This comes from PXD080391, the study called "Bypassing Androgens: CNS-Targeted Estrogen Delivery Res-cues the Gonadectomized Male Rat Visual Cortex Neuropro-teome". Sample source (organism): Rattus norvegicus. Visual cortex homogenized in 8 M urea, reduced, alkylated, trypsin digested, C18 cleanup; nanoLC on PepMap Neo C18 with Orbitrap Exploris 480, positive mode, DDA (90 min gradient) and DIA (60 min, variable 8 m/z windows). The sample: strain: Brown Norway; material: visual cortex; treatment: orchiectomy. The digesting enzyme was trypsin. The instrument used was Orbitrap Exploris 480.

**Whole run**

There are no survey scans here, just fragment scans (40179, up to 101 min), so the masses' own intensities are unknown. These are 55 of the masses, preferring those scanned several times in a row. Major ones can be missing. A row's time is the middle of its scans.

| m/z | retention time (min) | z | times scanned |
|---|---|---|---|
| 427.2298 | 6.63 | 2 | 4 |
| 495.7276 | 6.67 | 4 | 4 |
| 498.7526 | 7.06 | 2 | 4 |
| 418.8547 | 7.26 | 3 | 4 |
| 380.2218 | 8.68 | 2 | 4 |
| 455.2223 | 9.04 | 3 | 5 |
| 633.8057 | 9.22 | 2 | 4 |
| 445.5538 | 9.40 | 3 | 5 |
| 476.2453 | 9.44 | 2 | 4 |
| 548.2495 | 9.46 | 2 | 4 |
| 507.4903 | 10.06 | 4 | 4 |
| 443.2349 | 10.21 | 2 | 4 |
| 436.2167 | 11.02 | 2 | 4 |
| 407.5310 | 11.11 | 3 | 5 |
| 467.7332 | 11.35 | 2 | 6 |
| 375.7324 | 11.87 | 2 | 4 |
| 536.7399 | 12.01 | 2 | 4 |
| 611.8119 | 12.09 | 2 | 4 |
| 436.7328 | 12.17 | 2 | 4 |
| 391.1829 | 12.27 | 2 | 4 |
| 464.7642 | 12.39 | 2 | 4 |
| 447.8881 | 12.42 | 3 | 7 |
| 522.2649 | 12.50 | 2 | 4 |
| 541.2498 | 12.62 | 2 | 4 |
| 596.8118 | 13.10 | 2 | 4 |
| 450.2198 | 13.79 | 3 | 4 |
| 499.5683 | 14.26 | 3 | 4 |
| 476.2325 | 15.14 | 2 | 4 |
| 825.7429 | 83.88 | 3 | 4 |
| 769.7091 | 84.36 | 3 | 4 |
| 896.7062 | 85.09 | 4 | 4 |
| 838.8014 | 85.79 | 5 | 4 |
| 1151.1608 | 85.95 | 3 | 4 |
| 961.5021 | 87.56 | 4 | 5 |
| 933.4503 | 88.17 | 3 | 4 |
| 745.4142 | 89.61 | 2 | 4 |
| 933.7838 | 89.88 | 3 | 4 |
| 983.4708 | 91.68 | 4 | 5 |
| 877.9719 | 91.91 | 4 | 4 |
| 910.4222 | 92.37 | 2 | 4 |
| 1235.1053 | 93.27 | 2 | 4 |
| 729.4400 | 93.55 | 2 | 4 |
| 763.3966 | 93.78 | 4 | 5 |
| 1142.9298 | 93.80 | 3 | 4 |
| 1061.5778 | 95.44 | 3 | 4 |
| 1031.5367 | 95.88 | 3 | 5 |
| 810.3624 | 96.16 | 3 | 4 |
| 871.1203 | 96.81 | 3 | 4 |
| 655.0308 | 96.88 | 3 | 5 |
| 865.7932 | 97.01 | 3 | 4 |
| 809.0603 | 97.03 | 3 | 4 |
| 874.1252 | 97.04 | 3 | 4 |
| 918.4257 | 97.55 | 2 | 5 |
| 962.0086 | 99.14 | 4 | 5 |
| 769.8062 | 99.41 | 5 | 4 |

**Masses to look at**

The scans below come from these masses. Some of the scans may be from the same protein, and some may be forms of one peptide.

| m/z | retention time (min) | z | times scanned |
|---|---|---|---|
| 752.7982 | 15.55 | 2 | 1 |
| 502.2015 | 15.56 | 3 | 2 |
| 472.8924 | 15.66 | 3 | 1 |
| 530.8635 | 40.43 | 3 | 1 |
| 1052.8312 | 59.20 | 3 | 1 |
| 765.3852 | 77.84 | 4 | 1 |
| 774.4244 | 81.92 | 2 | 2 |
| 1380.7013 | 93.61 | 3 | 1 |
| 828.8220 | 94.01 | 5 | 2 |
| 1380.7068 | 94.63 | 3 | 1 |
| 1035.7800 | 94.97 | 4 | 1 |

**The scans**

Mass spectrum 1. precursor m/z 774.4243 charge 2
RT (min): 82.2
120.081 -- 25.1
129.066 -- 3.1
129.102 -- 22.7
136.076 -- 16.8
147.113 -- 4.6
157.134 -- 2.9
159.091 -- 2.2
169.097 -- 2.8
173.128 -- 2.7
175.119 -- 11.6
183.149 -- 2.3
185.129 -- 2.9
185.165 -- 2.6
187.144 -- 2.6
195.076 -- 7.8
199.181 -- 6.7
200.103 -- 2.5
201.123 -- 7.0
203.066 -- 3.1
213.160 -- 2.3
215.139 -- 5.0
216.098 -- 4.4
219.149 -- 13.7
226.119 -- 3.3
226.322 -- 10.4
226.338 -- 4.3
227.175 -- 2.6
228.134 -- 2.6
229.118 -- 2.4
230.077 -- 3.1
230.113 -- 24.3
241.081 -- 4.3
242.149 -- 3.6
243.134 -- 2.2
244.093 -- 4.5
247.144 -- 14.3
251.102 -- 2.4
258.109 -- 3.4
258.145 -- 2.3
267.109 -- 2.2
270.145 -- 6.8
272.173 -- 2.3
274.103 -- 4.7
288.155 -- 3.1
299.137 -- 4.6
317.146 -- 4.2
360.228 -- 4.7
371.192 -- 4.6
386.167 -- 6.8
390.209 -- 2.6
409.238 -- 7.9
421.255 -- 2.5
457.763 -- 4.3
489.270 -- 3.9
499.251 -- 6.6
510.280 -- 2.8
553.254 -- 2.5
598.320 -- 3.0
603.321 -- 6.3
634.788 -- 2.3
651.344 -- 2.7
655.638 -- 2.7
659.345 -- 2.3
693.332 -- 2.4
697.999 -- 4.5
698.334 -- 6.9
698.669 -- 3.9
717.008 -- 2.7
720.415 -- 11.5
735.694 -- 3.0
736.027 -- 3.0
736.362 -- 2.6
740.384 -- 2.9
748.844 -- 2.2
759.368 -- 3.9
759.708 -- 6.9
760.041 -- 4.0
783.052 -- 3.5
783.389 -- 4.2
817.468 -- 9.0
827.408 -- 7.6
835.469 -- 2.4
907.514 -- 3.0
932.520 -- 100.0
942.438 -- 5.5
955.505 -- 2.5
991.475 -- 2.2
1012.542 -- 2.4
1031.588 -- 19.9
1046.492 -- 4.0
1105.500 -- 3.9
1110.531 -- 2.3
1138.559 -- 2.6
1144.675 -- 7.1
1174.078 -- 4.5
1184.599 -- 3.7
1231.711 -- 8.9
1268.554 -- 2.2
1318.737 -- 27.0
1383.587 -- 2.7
Best match: TQSSLVPALTEFVR
Confidence: confident
From: Protein CutA (Cuta, Q6MGD0)
Fragment matches:
ion	m/z
imm. F	120.08
int(AL-CO)	157.13
int(PA)	169.10
int(SL-CO)	173.13
y1+	175.12
int(AL)	185.13
int(LV-CO)	185.17
int(LT-CO)	187.14
int(SL)	201.12
int(LV)	213.16
int(LT)	215.14
int(QS)	216.10
int(FV-CO)	219.15
b2+	230.11
int(FV)	247.14
int(SSL-H2O)	270.15
int(SSL)	288.16
b3-H2O+	299.14
b3+	317.15
b4-H2O+	386.17
y3+	421.26
y8-H2O++	457.76
b5-H2O+	499.25
b6-H2O+	598.32
y5+	651.34
y7+	835.47
y8+	932.52
y9+	1031.59
y10+	1144.68
y11+	1231.71
y12+	1318.74

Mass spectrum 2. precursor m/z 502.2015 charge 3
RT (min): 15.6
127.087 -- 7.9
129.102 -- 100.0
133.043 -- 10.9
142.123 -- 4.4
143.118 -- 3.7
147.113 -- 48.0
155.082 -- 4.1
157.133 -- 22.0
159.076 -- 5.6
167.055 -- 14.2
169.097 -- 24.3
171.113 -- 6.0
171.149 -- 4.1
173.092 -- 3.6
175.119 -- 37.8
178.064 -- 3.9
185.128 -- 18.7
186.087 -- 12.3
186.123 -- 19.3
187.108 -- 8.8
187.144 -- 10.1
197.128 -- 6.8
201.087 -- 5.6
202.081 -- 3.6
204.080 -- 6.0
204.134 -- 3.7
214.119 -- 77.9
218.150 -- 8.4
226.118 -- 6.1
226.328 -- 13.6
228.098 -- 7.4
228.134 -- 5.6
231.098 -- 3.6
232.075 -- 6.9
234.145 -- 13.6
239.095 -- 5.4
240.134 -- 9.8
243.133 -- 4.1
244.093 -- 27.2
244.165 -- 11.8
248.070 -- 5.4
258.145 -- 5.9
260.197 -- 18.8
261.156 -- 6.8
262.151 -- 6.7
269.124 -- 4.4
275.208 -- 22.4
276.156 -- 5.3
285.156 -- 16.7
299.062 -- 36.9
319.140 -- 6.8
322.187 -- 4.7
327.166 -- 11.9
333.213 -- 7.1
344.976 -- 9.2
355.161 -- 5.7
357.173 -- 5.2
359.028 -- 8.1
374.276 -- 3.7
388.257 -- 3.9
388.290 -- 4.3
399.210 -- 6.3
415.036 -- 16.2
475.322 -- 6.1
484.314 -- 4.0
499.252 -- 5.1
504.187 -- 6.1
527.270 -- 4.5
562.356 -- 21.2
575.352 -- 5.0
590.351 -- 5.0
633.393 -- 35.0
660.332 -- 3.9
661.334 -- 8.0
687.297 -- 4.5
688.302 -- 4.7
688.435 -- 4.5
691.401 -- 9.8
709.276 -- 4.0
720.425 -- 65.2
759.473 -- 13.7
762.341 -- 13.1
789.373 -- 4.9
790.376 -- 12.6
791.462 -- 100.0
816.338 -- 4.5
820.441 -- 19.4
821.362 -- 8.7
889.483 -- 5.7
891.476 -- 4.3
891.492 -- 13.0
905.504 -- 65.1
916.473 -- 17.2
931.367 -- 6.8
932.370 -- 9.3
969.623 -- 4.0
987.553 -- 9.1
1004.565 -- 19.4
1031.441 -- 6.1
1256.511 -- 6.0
Best match: AC[+57.0215]QDVDEC[+57.0215]QHSR
Confidence: probable
From: Nidogen 1 (Nid1, F1LM84)
Fragment matches:
ion	m/z
imm. C(cam)	133.04
y1+	175.12
a2+	204.08
b2+	232.08
y2+	262.15
y3+	399.21
y4+	527.27
y5+	687.30
y6+	816.34
y7+	931.37
Probably co-isolated: VNASASSLKK, 2+, precursor 502.79. Ions: y1+ 147.11, b2+ 214.12, y2+ 275.21, b3+ 285.16, y3+ 388.29, y4+ 475.32, y5+ 562.36, y6+ 633.39, y7+ 720.43, y8+ 791.46, y9+ 905.50

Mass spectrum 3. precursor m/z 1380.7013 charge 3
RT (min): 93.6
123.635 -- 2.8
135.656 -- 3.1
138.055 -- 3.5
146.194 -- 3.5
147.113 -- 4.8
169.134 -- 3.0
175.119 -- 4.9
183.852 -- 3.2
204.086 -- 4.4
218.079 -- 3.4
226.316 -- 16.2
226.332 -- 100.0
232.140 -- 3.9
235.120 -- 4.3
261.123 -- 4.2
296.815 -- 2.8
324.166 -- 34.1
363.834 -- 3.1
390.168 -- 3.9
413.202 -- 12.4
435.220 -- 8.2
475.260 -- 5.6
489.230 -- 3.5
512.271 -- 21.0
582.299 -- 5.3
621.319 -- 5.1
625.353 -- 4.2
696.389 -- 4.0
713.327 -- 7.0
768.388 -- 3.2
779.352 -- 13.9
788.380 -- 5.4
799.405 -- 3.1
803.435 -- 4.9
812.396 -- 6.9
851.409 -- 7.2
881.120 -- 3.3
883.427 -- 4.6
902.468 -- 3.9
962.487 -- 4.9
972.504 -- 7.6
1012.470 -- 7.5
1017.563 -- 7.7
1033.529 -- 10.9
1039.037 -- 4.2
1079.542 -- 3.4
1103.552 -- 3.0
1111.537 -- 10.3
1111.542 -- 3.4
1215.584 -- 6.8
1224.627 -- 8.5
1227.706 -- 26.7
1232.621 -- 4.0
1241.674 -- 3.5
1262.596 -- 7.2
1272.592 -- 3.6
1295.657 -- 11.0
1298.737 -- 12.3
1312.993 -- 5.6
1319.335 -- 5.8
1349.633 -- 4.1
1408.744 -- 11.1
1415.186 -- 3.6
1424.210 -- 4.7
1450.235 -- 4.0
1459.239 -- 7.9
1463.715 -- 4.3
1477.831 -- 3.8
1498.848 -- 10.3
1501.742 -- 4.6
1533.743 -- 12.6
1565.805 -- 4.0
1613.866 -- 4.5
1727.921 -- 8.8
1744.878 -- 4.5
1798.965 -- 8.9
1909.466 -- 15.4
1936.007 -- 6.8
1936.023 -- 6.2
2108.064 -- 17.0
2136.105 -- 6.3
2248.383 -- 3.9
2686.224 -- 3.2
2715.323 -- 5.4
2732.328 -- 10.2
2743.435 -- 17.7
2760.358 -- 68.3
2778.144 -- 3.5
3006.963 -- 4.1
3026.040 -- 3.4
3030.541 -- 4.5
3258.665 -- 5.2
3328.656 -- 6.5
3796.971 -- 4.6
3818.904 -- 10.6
Best match: SVHPYEVAEVIALPVEQGNPPYLHWVHQVTESVSGSGK
Confidence: probable
From: Protein CutA (Cuta, Q6MGD0)
Fragment matches:
ion	m/z
y1+	147.11
b3+	324.17
int(PYE)	390.17
y5+	435.22
int(PYEV)	489.23
y7+	621.32
b6+	713.33
b7+	812.40
y9+	851.41
b8+	883.43
b9+	1012.47
b10+	1111.54
y12+	1215.58
b11+	1224.63
b12+	1295.66
b13+	1408.74
y27-NH3++	1450.24
y19+	2108.06
y25-NH3+	2715.32
y25+	2732.33
y31+	3328.66

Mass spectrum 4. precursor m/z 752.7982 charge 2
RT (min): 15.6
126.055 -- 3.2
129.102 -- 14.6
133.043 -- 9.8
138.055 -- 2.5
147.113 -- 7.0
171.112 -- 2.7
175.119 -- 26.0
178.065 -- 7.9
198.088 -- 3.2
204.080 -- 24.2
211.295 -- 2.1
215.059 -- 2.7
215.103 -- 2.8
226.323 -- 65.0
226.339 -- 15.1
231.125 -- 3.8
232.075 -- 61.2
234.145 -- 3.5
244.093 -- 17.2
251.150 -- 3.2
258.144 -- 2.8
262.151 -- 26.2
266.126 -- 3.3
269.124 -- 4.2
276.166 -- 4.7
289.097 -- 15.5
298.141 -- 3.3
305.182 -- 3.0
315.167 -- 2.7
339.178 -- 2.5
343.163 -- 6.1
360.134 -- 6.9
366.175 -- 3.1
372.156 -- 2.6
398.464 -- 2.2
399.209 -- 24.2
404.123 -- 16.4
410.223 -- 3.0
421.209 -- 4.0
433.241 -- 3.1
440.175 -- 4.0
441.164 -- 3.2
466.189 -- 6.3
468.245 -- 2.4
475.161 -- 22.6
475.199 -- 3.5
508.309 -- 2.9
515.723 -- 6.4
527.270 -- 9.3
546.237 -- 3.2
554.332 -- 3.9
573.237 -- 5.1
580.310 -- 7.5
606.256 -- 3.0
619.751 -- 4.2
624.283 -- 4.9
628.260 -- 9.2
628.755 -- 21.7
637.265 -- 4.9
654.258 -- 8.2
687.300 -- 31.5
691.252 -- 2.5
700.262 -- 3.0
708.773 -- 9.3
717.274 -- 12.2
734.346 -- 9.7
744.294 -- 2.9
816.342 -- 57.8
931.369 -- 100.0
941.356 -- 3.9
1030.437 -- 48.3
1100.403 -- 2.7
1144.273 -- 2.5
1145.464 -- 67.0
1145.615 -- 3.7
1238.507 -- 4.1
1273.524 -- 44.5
Same neutral mass as scan 2, in a different charge state and at about the same time. Shared peaks include scan 2's b2+, y1+, y2+, y3+, y4+, y5+, y6+ and y7+.
Best match: AC[+57.0215]QDVDEC[+57.0215]QHSR
Confidence: confident
From: Nidogen 1 (Nid1, F1LM84)
Fragment matches:
ion	m/z
imm. C(cam)	133.04
y1+	175.12
a2+	204.08
int(DV)	215.10
b2+	232.08
int(QD)	244.09
y2+	262.15
int(QH)	266.13
int(C[+57.0215]Q)	289.10
int(QDV)	343.16
b3+	360.13
y3+	399.21
int(C[+57.0215]QD)	404.12
y7++	466.19
b4+	475.16
y8++	515.72
y4+	527.27
y9++	573.24
y10-H2O++	628.26
y10-NH3++	628.76
y10++	637.27
y5+	687.30
y11-NH3++	708.77
y11++	717.27
y6+	816.34
y7+	931.37
y8+	1030.44
y9+	1145.46
y10+	1273.52

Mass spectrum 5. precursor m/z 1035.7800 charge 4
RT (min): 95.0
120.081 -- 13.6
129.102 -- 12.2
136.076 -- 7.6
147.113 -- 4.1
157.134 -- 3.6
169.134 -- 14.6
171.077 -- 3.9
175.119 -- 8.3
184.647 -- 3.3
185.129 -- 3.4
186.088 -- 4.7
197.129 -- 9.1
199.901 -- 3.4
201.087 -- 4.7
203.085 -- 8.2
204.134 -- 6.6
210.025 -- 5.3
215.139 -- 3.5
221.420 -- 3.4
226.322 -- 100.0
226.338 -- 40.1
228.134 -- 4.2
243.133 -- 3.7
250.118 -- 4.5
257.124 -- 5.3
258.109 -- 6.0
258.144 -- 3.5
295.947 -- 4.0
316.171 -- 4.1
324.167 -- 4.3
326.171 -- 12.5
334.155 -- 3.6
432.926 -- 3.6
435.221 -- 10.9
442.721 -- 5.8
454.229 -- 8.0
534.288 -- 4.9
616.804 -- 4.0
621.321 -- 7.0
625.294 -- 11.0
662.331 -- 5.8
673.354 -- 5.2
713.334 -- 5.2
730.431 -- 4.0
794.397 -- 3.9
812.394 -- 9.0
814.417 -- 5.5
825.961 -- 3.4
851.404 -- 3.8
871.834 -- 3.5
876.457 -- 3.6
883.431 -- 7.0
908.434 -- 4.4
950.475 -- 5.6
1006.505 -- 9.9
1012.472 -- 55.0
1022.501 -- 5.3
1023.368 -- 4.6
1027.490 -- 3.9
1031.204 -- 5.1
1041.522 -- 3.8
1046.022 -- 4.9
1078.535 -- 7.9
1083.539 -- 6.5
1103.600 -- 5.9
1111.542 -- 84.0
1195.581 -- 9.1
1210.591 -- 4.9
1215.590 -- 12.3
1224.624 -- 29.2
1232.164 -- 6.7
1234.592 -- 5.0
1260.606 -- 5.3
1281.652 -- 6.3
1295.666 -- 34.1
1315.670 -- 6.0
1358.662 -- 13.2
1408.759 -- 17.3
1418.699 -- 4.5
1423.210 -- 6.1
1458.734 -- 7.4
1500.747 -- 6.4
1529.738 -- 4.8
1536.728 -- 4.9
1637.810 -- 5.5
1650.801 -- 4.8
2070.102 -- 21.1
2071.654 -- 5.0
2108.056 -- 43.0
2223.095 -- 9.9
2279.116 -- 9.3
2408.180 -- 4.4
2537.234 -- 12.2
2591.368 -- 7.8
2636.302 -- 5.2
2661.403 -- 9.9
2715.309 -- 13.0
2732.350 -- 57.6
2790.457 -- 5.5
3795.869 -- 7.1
The same neutral mass as scan 3, at another charge. Recurring here: scan 3's b13+, y1+, y5+, y7+, y9+, y12+, y19+ and y25+.
Best match: SVHPYEVAEVIALPVEQGNPPYLHWVHQVTESVSGSGK
Confidence: confident
From: Protein CutA (Cuta, Q6MGD0)
Fragment matches:
ion	m/z
y1-H2O+	129.10
imm. Y	136.08
y1+	147.11
int(IA-CO)	157.13
int(PV-CO)	169.13
int(IA)	185.13
int(QG)	186.09
int(PV)	197.13
int(AE)	201.09
y2+	204.13
int(QV)	228.13
int(EQ)	258.11
b3+	324.17
int(PVE)	326.17
y5+	435.22
int(PVEQ)	454.23
y6+	534.29
y7+	621.32
int(PVEQGN)	625.29
b6+	713.33
int(PPYLHW)	794.40
b7+	812.39
y9+	851.40
b8+	883.43
y10+	950.48
b9+	1012.47
y19-NH3++	1046.02
y11+	1078.54
b10+	1111.54
y22-NH3++	1195.58
y12+	1215.59
b11+	1224.62
b12+	1295.67
b13+	1408.76
y26++	1423.21
y27++	1458.73
y14+	1500.75
y15+	1637.81
y19+	2108.06
y21+	2279.12
y25-NH3+	2715.31
y25+	2732.35

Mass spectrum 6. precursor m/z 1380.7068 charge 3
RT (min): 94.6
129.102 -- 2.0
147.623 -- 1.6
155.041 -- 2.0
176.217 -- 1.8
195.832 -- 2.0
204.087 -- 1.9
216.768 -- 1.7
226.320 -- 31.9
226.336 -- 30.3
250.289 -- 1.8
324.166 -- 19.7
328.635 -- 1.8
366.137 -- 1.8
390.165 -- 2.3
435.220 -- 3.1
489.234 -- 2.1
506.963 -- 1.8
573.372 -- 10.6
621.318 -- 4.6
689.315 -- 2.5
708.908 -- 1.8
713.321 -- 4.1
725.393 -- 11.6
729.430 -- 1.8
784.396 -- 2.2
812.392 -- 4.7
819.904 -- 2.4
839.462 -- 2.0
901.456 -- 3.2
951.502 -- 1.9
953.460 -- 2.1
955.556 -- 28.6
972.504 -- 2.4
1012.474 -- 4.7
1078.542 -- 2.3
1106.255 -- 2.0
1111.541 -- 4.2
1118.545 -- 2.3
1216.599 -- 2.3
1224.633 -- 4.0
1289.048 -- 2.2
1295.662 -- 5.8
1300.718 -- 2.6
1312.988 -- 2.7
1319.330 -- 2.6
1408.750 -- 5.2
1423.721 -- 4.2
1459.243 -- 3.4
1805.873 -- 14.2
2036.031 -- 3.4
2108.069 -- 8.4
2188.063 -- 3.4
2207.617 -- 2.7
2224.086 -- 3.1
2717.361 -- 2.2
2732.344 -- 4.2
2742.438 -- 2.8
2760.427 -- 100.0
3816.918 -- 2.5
Same neutral mass as scan 5, at another charge and at about the same time. Recurring here: that scan's b11+, b12+, b13+, y5+, y7+, y11+, y19+ and y25+.
Best match: SVHPYEVAEVIALPVEQGNPPYLHWVHQVTESVSGSGK
Confidence: probable
From: Protein CutA (Cuta, Q6MGD0)
Fragment matches:
ion	m/z
y1-H2O+	129.10
b3+	324.17
int(PYE)	390.17
y5+	435.22
int(PYEV)	489.23
y7+	621.32
int(PYEVAE)	689.32
b6+	713.32
a7+	784.40
b7+	812.39
b9+	1012.47
y11+	1078.54
b10+	1111.54
b11+	1224.63
b12+	1295.66
b13+	1408.75
y19+	2108.07
y25+	2732.34
y35+	3816.92

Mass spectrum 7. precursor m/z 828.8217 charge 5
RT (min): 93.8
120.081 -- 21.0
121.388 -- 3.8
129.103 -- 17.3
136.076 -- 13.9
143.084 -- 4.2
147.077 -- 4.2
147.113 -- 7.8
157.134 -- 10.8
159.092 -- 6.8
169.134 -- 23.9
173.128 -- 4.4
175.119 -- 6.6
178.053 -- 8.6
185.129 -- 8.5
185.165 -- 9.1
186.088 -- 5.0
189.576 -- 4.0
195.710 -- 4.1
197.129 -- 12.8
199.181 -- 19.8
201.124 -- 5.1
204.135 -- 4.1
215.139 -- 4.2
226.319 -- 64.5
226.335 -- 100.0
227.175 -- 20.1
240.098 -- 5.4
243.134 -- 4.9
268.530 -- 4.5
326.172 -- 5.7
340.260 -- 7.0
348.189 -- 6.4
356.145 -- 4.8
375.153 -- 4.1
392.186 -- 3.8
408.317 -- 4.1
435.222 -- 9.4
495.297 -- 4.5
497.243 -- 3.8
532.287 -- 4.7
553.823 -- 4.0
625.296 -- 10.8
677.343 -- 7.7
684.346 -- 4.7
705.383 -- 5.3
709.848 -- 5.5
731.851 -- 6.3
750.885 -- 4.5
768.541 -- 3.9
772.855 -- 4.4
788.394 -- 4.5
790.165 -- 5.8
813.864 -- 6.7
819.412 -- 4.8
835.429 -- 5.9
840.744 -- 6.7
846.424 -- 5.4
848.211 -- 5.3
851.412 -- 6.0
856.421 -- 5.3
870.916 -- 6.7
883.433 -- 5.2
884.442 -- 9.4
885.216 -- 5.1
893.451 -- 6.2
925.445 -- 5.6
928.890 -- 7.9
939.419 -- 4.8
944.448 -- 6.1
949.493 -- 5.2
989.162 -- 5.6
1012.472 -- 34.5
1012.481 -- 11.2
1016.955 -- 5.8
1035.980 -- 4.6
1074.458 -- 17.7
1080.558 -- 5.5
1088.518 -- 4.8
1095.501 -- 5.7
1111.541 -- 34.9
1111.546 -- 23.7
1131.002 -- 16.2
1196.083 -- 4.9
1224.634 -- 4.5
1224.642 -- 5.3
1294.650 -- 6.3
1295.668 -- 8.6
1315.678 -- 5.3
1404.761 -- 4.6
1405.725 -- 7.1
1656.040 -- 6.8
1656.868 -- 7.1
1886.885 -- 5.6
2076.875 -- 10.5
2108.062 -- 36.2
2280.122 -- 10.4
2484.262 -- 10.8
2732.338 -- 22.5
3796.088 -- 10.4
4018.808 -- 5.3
Same neutral mass as scan 3, at another charge and at about the same time. Shared peaks include that scan's b10+, b11+, b12+, y1+, y5+, y9+, y19+ and y25+.
Best match: SVHPYEVAEVIALPVEQGNPPYLHWVHQVTESVSGSGK
Confidence: probable
From: Protein CutA (Cuta, Q6MGD0)
Fragment matches:
ion	m/z
y1-H2O+	129.10
imm. Y	136.08
y1+	147.11
imm. W	159.09
y2+	204.14
int(PVE)	326.17
y4+	348.19
int(YEV)	392.19
y5+	435.22
int(PVEQGN)	625.30
y14++	750.89
y15++	819.41
y9+	851.41
b8+	883.43
b9+	1012.47
b10+	1111.54
y20++	1111.55
b11+	1224.63
b12+	1295.67
y19+	2108.06
y25+	2732.34

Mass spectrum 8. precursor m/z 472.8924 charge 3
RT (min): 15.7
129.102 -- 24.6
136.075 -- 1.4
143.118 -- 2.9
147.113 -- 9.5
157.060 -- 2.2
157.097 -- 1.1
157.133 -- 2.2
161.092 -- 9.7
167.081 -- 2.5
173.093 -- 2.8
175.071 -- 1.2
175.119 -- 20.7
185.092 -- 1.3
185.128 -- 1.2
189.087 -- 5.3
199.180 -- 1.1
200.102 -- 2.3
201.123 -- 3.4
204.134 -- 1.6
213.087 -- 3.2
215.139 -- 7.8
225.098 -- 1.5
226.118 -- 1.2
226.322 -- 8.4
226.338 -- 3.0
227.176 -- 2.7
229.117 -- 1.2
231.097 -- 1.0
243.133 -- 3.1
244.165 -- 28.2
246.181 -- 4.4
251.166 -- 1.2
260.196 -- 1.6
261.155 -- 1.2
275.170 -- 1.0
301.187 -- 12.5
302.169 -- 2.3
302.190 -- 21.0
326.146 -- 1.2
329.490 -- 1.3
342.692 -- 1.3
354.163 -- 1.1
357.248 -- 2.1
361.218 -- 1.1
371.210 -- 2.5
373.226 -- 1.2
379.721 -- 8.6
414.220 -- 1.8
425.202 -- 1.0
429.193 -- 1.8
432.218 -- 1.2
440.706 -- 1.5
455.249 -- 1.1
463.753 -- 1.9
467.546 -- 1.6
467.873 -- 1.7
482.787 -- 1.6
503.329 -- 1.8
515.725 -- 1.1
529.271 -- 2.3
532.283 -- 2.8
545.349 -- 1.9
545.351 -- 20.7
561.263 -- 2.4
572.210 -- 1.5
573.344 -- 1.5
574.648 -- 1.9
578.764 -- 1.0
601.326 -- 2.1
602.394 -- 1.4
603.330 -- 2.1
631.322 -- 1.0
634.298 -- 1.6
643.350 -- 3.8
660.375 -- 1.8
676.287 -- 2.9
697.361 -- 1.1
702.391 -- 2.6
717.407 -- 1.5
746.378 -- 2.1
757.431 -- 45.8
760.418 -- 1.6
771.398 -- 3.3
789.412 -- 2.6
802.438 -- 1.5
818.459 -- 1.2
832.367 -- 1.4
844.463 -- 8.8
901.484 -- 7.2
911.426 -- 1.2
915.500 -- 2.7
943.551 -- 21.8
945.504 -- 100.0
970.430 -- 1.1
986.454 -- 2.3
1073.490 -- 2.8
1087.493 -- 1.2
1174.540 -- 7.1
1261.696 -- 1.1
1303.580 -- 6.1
Best match: IETSHMDGTNRR
Confidence: probable
From: Nidogen 1 (Nid1, F1LM84)
Fragment matches:
ion	m/z
y1+	175.12
a2+	215.14
b2+	243.13
y5++	302.17
y7++	425.20
y10-H2O++	578.76
y5+	603.33
y7-NH3+	832.37
y8+	986.45
y9+	1073.49
y10+	1174.54
y11+	1303.58

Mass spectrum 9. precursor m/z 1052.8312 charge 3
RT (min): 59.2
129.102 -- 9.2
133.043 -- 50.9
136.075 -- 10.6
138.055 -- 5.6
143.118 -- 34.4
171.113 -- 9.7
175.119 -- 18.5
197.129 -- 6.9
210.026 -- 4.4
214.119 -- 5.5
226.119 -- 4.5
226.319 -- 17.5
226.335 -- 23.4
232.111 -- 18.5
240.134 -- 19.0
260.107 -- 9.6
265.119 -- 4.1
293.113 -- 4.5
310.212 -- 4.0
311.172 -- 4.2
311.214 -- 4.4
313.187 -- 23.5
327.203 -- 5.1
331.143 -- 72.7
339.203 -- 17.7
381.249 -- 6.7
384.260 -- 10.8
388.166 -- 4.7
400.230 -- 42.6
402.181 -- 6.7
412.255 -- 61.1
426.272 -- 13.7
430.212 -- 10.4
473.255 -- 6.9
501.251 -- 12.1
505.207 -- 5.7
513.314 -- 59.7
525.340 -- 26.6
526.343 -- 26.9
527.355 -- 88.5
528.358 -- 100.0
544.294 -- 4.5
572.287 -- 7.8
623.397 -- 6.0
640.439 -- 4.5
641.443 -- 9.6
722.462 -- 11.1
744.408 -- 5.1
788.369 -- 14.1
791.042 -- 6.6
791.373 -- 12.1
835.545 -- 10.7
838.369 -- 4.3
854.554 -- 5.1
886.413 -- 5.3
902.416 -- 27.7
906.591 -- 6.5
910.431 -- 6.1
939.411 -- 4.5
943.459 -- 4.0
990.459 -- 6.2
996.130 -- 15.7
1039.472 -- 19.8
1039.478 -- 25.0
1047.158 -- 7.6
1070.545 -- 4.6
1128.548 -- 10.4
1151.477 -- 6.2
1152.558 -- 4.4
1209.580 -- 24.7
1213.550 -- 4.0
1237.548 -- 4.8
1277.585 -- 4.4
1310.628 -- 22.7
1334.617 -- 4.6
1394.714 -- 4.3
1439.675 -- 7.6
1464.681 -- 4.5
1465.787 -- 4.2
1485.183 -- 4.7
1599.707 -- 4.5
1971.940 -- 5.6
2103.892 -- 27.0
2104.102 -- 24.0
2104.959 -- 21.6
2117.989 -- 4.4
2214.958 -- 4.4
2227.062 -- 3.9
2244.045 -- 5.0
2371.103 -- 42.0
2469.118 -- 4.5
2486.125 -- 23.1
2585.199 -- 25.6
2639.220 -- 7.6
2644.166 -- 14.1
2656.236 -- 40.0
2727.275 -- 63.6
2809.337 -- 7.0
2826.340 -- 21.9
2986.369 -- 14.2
Best match: GIC[+57.0215]VAAVDQRPINYC[+57.0215]ETGLHNC[+57.0215]DIPQR
Confidence: confident
From: Nidogen 1 (Nid1, F1LM84)
Fragment matches:
ion	m/z
imm. C(cam)	133.04
imm. Y	136.08
a2+	143.12
b2+	171.11
y1+	175.12
int(PQ)	226.12
int(C[+57.0215]V-CO)	232.11
int(C[+57.0215]V)	260.11
b3+	331.14
int(IPQ)	339.20
y3+	400.23
int(C[+57.0215]VAA)	402.18
b4+	430.21
a5+	473.26
b5+	501.25
y4+	513.31
a6+	544.29
b6+	572.29
y6+	788.37
y7+	902.42
y25+++	996.13
y8+	1039.47
precursor-NH3+++	1047.16
b10+	1070.55
y9+	1152.56
y10+	1209.58
y11+	1310.63
b13+	1394.71
y12+	1439.68
y25-NH3++	1485.18
y13+	1599.71
y19+	2371.10
y20-NH3+	2469.12
y20+	2486.13
y21+	2585.20
y22-NH3+	2639.22
b23+	2644.17
y22+	2656.24
y23+	2727.28
y24-NH3+	2809.34
y24+	2826.34
y25+	2986.37

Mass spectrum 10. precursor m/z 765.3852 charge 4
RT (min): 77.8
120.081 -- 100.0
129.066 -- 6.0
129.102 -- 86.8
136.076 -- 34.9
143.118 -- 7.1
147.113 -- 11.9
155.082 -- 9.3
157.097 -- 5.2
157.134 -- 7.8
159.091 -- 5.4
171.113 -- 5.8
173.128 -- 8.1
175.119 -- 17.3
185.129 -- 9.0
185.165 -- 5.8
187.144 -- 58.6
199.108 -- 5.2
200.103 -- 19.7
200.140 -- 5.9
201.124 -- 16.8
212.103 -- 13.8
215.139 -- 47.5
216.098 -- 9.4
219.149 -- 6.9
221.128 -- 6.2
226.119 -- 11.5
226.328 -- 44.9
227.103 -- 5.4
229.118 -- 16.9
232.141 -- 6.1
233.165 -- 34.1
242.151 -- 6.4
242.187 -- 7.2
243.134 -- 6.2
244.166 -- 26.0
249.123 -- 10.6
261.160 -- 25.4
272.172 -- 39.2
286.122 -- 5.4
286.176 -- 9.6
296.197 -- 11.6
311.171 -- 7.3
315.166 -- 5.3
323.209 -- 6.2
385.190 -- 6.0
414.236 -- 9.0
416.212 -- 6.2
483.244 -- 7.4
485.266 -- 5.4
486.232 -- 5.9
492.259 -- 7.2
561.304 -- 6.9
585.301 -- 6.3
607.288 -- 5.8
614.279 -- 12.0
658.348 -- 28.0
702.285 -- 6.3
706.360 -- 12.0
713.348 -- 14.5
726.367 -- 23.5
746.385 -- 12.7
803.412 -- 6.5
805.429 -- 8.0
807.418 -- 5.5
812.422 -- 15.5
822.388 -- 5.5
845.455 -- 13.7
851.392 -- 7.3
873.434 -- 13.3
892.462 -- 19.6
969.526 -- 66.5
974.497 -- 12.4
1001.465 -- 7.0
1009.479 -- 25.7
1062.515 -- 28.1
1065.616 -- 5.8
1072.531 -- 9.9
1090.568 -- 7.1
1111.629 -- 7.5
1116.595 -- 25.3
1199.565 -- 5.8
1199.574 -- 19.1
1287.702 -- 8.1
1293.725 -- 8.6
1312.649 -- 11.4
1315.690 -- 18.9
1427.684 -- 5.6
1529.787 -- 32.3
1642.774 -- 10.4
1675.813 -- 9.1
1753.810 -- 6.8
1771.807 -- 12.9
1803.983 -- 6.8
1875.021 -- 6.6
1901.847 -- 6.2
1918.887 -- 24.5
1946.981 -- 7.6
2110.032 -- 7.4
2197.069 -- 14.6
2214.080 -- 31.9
Best match: IFVGNSQVPVVFENTDLHSYVVMNHGR
Confidence: confident
From: Nidogen 1 (Nid1, F1LM84)
Fragment matches:
ion	m/z
imm. F	120.08
imm. Y	136.08
y1+	175.12
y2+	232.14
a2+	233.17
b2+	261.16
int(VPV)	296.20
int(SQV)	315.17
y4+	483.24
y5+	614.28
y6+	713.35
b7+	746.39
y7+	812.42
b8+	845.46
y17++	1009.48
y9+	1062.52
y10+	1199.57
b12+	1287.70
y11+	1312.65
y12+	1427.68
y14+	1642.77
y15-H2O+	1753.81
y15+	1771.81
y16-NH3+	1901.85
y16+	1918.89
y19-NH3+	2197.07
y19+	2214.08
Probably co-isolated: TLAQFPETLLGDPK, 2+, precursor 765.42. Ions: y1+ 147.11, b2+ 215.14, y2+ 244.17, b3+ 286.18, b4+ 414.24, y4+ 416.21, b5+ 561.30, y9+ 969.53, y10+ 1116.60, y12+ 1315.69

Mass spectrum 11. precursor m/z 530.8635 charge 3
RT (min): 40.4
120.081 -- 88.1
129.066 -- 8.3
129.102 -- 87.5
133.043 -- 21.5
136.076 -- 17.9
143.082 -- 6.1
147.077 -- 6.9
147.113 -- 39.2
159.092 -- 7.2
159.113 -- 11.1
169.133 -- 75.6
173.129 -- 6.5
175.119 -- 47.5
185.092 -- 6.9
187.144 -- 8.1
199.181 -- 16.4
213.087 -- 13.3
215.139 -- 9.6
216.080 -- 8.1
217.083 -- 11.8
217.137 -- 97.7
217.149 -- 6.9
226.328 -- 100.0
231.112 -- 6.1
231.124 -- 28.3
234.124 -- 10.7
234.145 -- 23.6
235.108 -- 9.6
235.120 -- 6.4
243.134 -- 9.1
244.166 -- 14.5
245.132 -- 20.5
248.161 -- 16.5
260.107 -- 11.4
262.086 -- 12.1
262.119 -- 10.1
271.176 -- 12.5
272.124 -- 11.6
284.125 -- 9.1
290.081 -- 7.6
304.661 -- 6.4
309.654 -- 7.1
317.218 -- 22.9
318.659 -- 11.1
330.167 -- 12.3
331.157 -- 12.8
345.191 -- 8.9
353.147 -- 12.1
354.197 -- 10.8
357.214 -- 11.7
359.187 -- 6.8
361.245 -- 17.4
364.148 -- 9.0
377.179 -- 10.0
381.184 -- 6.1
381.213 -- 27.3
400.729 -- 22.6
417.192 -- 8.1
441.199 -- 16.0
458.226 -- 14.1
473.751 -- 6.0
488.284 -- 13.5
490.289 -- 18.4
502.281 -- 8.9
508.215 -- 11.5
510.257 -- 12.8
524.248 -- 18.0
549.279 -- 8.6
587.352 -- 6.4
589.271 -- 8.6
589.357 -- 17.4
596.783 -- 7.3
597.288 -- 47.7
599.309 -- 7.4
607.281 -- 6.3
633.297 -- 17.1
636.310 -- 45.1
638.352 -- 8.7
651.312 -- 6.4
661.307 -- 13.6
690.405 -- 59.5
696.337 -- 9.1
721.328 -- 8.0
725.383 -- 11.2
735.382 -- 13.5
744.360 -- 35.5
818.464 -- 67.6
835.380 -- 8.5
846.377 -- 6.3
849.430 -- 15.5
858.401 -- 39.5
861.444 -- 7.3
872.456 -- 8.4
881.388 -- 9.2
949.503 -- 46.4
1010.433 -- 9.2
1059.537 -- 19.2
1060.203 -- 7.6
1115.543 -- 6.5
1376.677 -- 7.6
Best match: C[+57.0215]EC[+57.0215]MEGYHFSDR
Confidence: confident
From: Nidogen 1 (Nid1, F1LM84)
Fragment matches:
ion	m/z
imm. F	120.08
a1+	133.04
imm. Y	136.08
y1+	175.12
a2+	262.09
b2+	290.08
y5++	331.16
y3+	377.18
y7++	441.20
y4+	524.25
y5+	661.31
y7+	881.39
y8+	1010.43
Probably co-isolated: KHPDASVNFSEFSK, 3+, precursor 531.59. Ions: y1+ 147.11, y2+ 234.15, y3+ 381.21, y4+ 510.26, b5+ 549.28, y5+ 597.29, b6+ 636.31, b7+ 735.38, y6+ 744.36, y7+ 858.40, y10+ 1115.54

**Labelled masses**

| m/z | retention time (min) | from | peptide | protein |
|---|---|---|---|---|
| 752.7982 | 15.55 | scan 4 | AC[+57.0215]QDVDEC[+57.0215]QHSR | Nid1 |
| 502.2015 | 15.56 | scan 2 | AC[+57.0215]QDVDEC[+57.0215]QHSR | Nid1 |
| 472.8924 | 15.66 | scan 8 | IETSHMDGTNRR | Nid1 |
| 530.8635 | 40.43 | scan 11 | C[+57.0215]EC[+57.0215]MEGYHFSDR | Nid1 |
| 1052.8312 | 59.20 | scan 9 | GIC[+57.0215]VAAVDQRPINYC[+57.0215]ETGLHNC[+57.0215]DIPQR | Nid1 |
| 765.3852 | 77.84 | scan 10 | IFVGNSQVPVVFENTDLHSYVVMNHGR | Nid1 |
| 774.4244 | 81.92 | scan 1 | TQSSLVPALTEFVR | Cuta |
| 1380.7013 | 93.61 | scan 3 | SVHPYEVAEVIALPVEQGNPPYLHWVHQVTESVSGSGK | Cuta |
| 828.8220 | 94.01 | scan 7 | SVHPYEVAEVIALPVEQGNPPYLHWVHQVTESVSGSGK | Cuta |
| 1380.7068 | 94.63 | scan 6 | SVHPYEVAEVIALPVEQGNPPYLHWVHQVTESVSGSGK | Cuta |
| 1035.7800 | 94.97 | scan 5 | SVHPYEVAEVIALPVEQGNPPYLHWVHQVTESVSGSGK | Cuta |

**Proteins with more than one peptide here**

- Scans 1, 3, 5, 6 and 7: 2 peptides of Protein CutA (Cuta, Q6MGD0). These scans cover residues 123-174 of its 177 residues.
- Scans 2, 4, 8, 9, 10 and 11: 5 peptides of Nidogen 1 (Nid1, F1LM84). These scans cover residues 441-467, 735-773, 798-809 and 1089-1100 of its 1246 residues.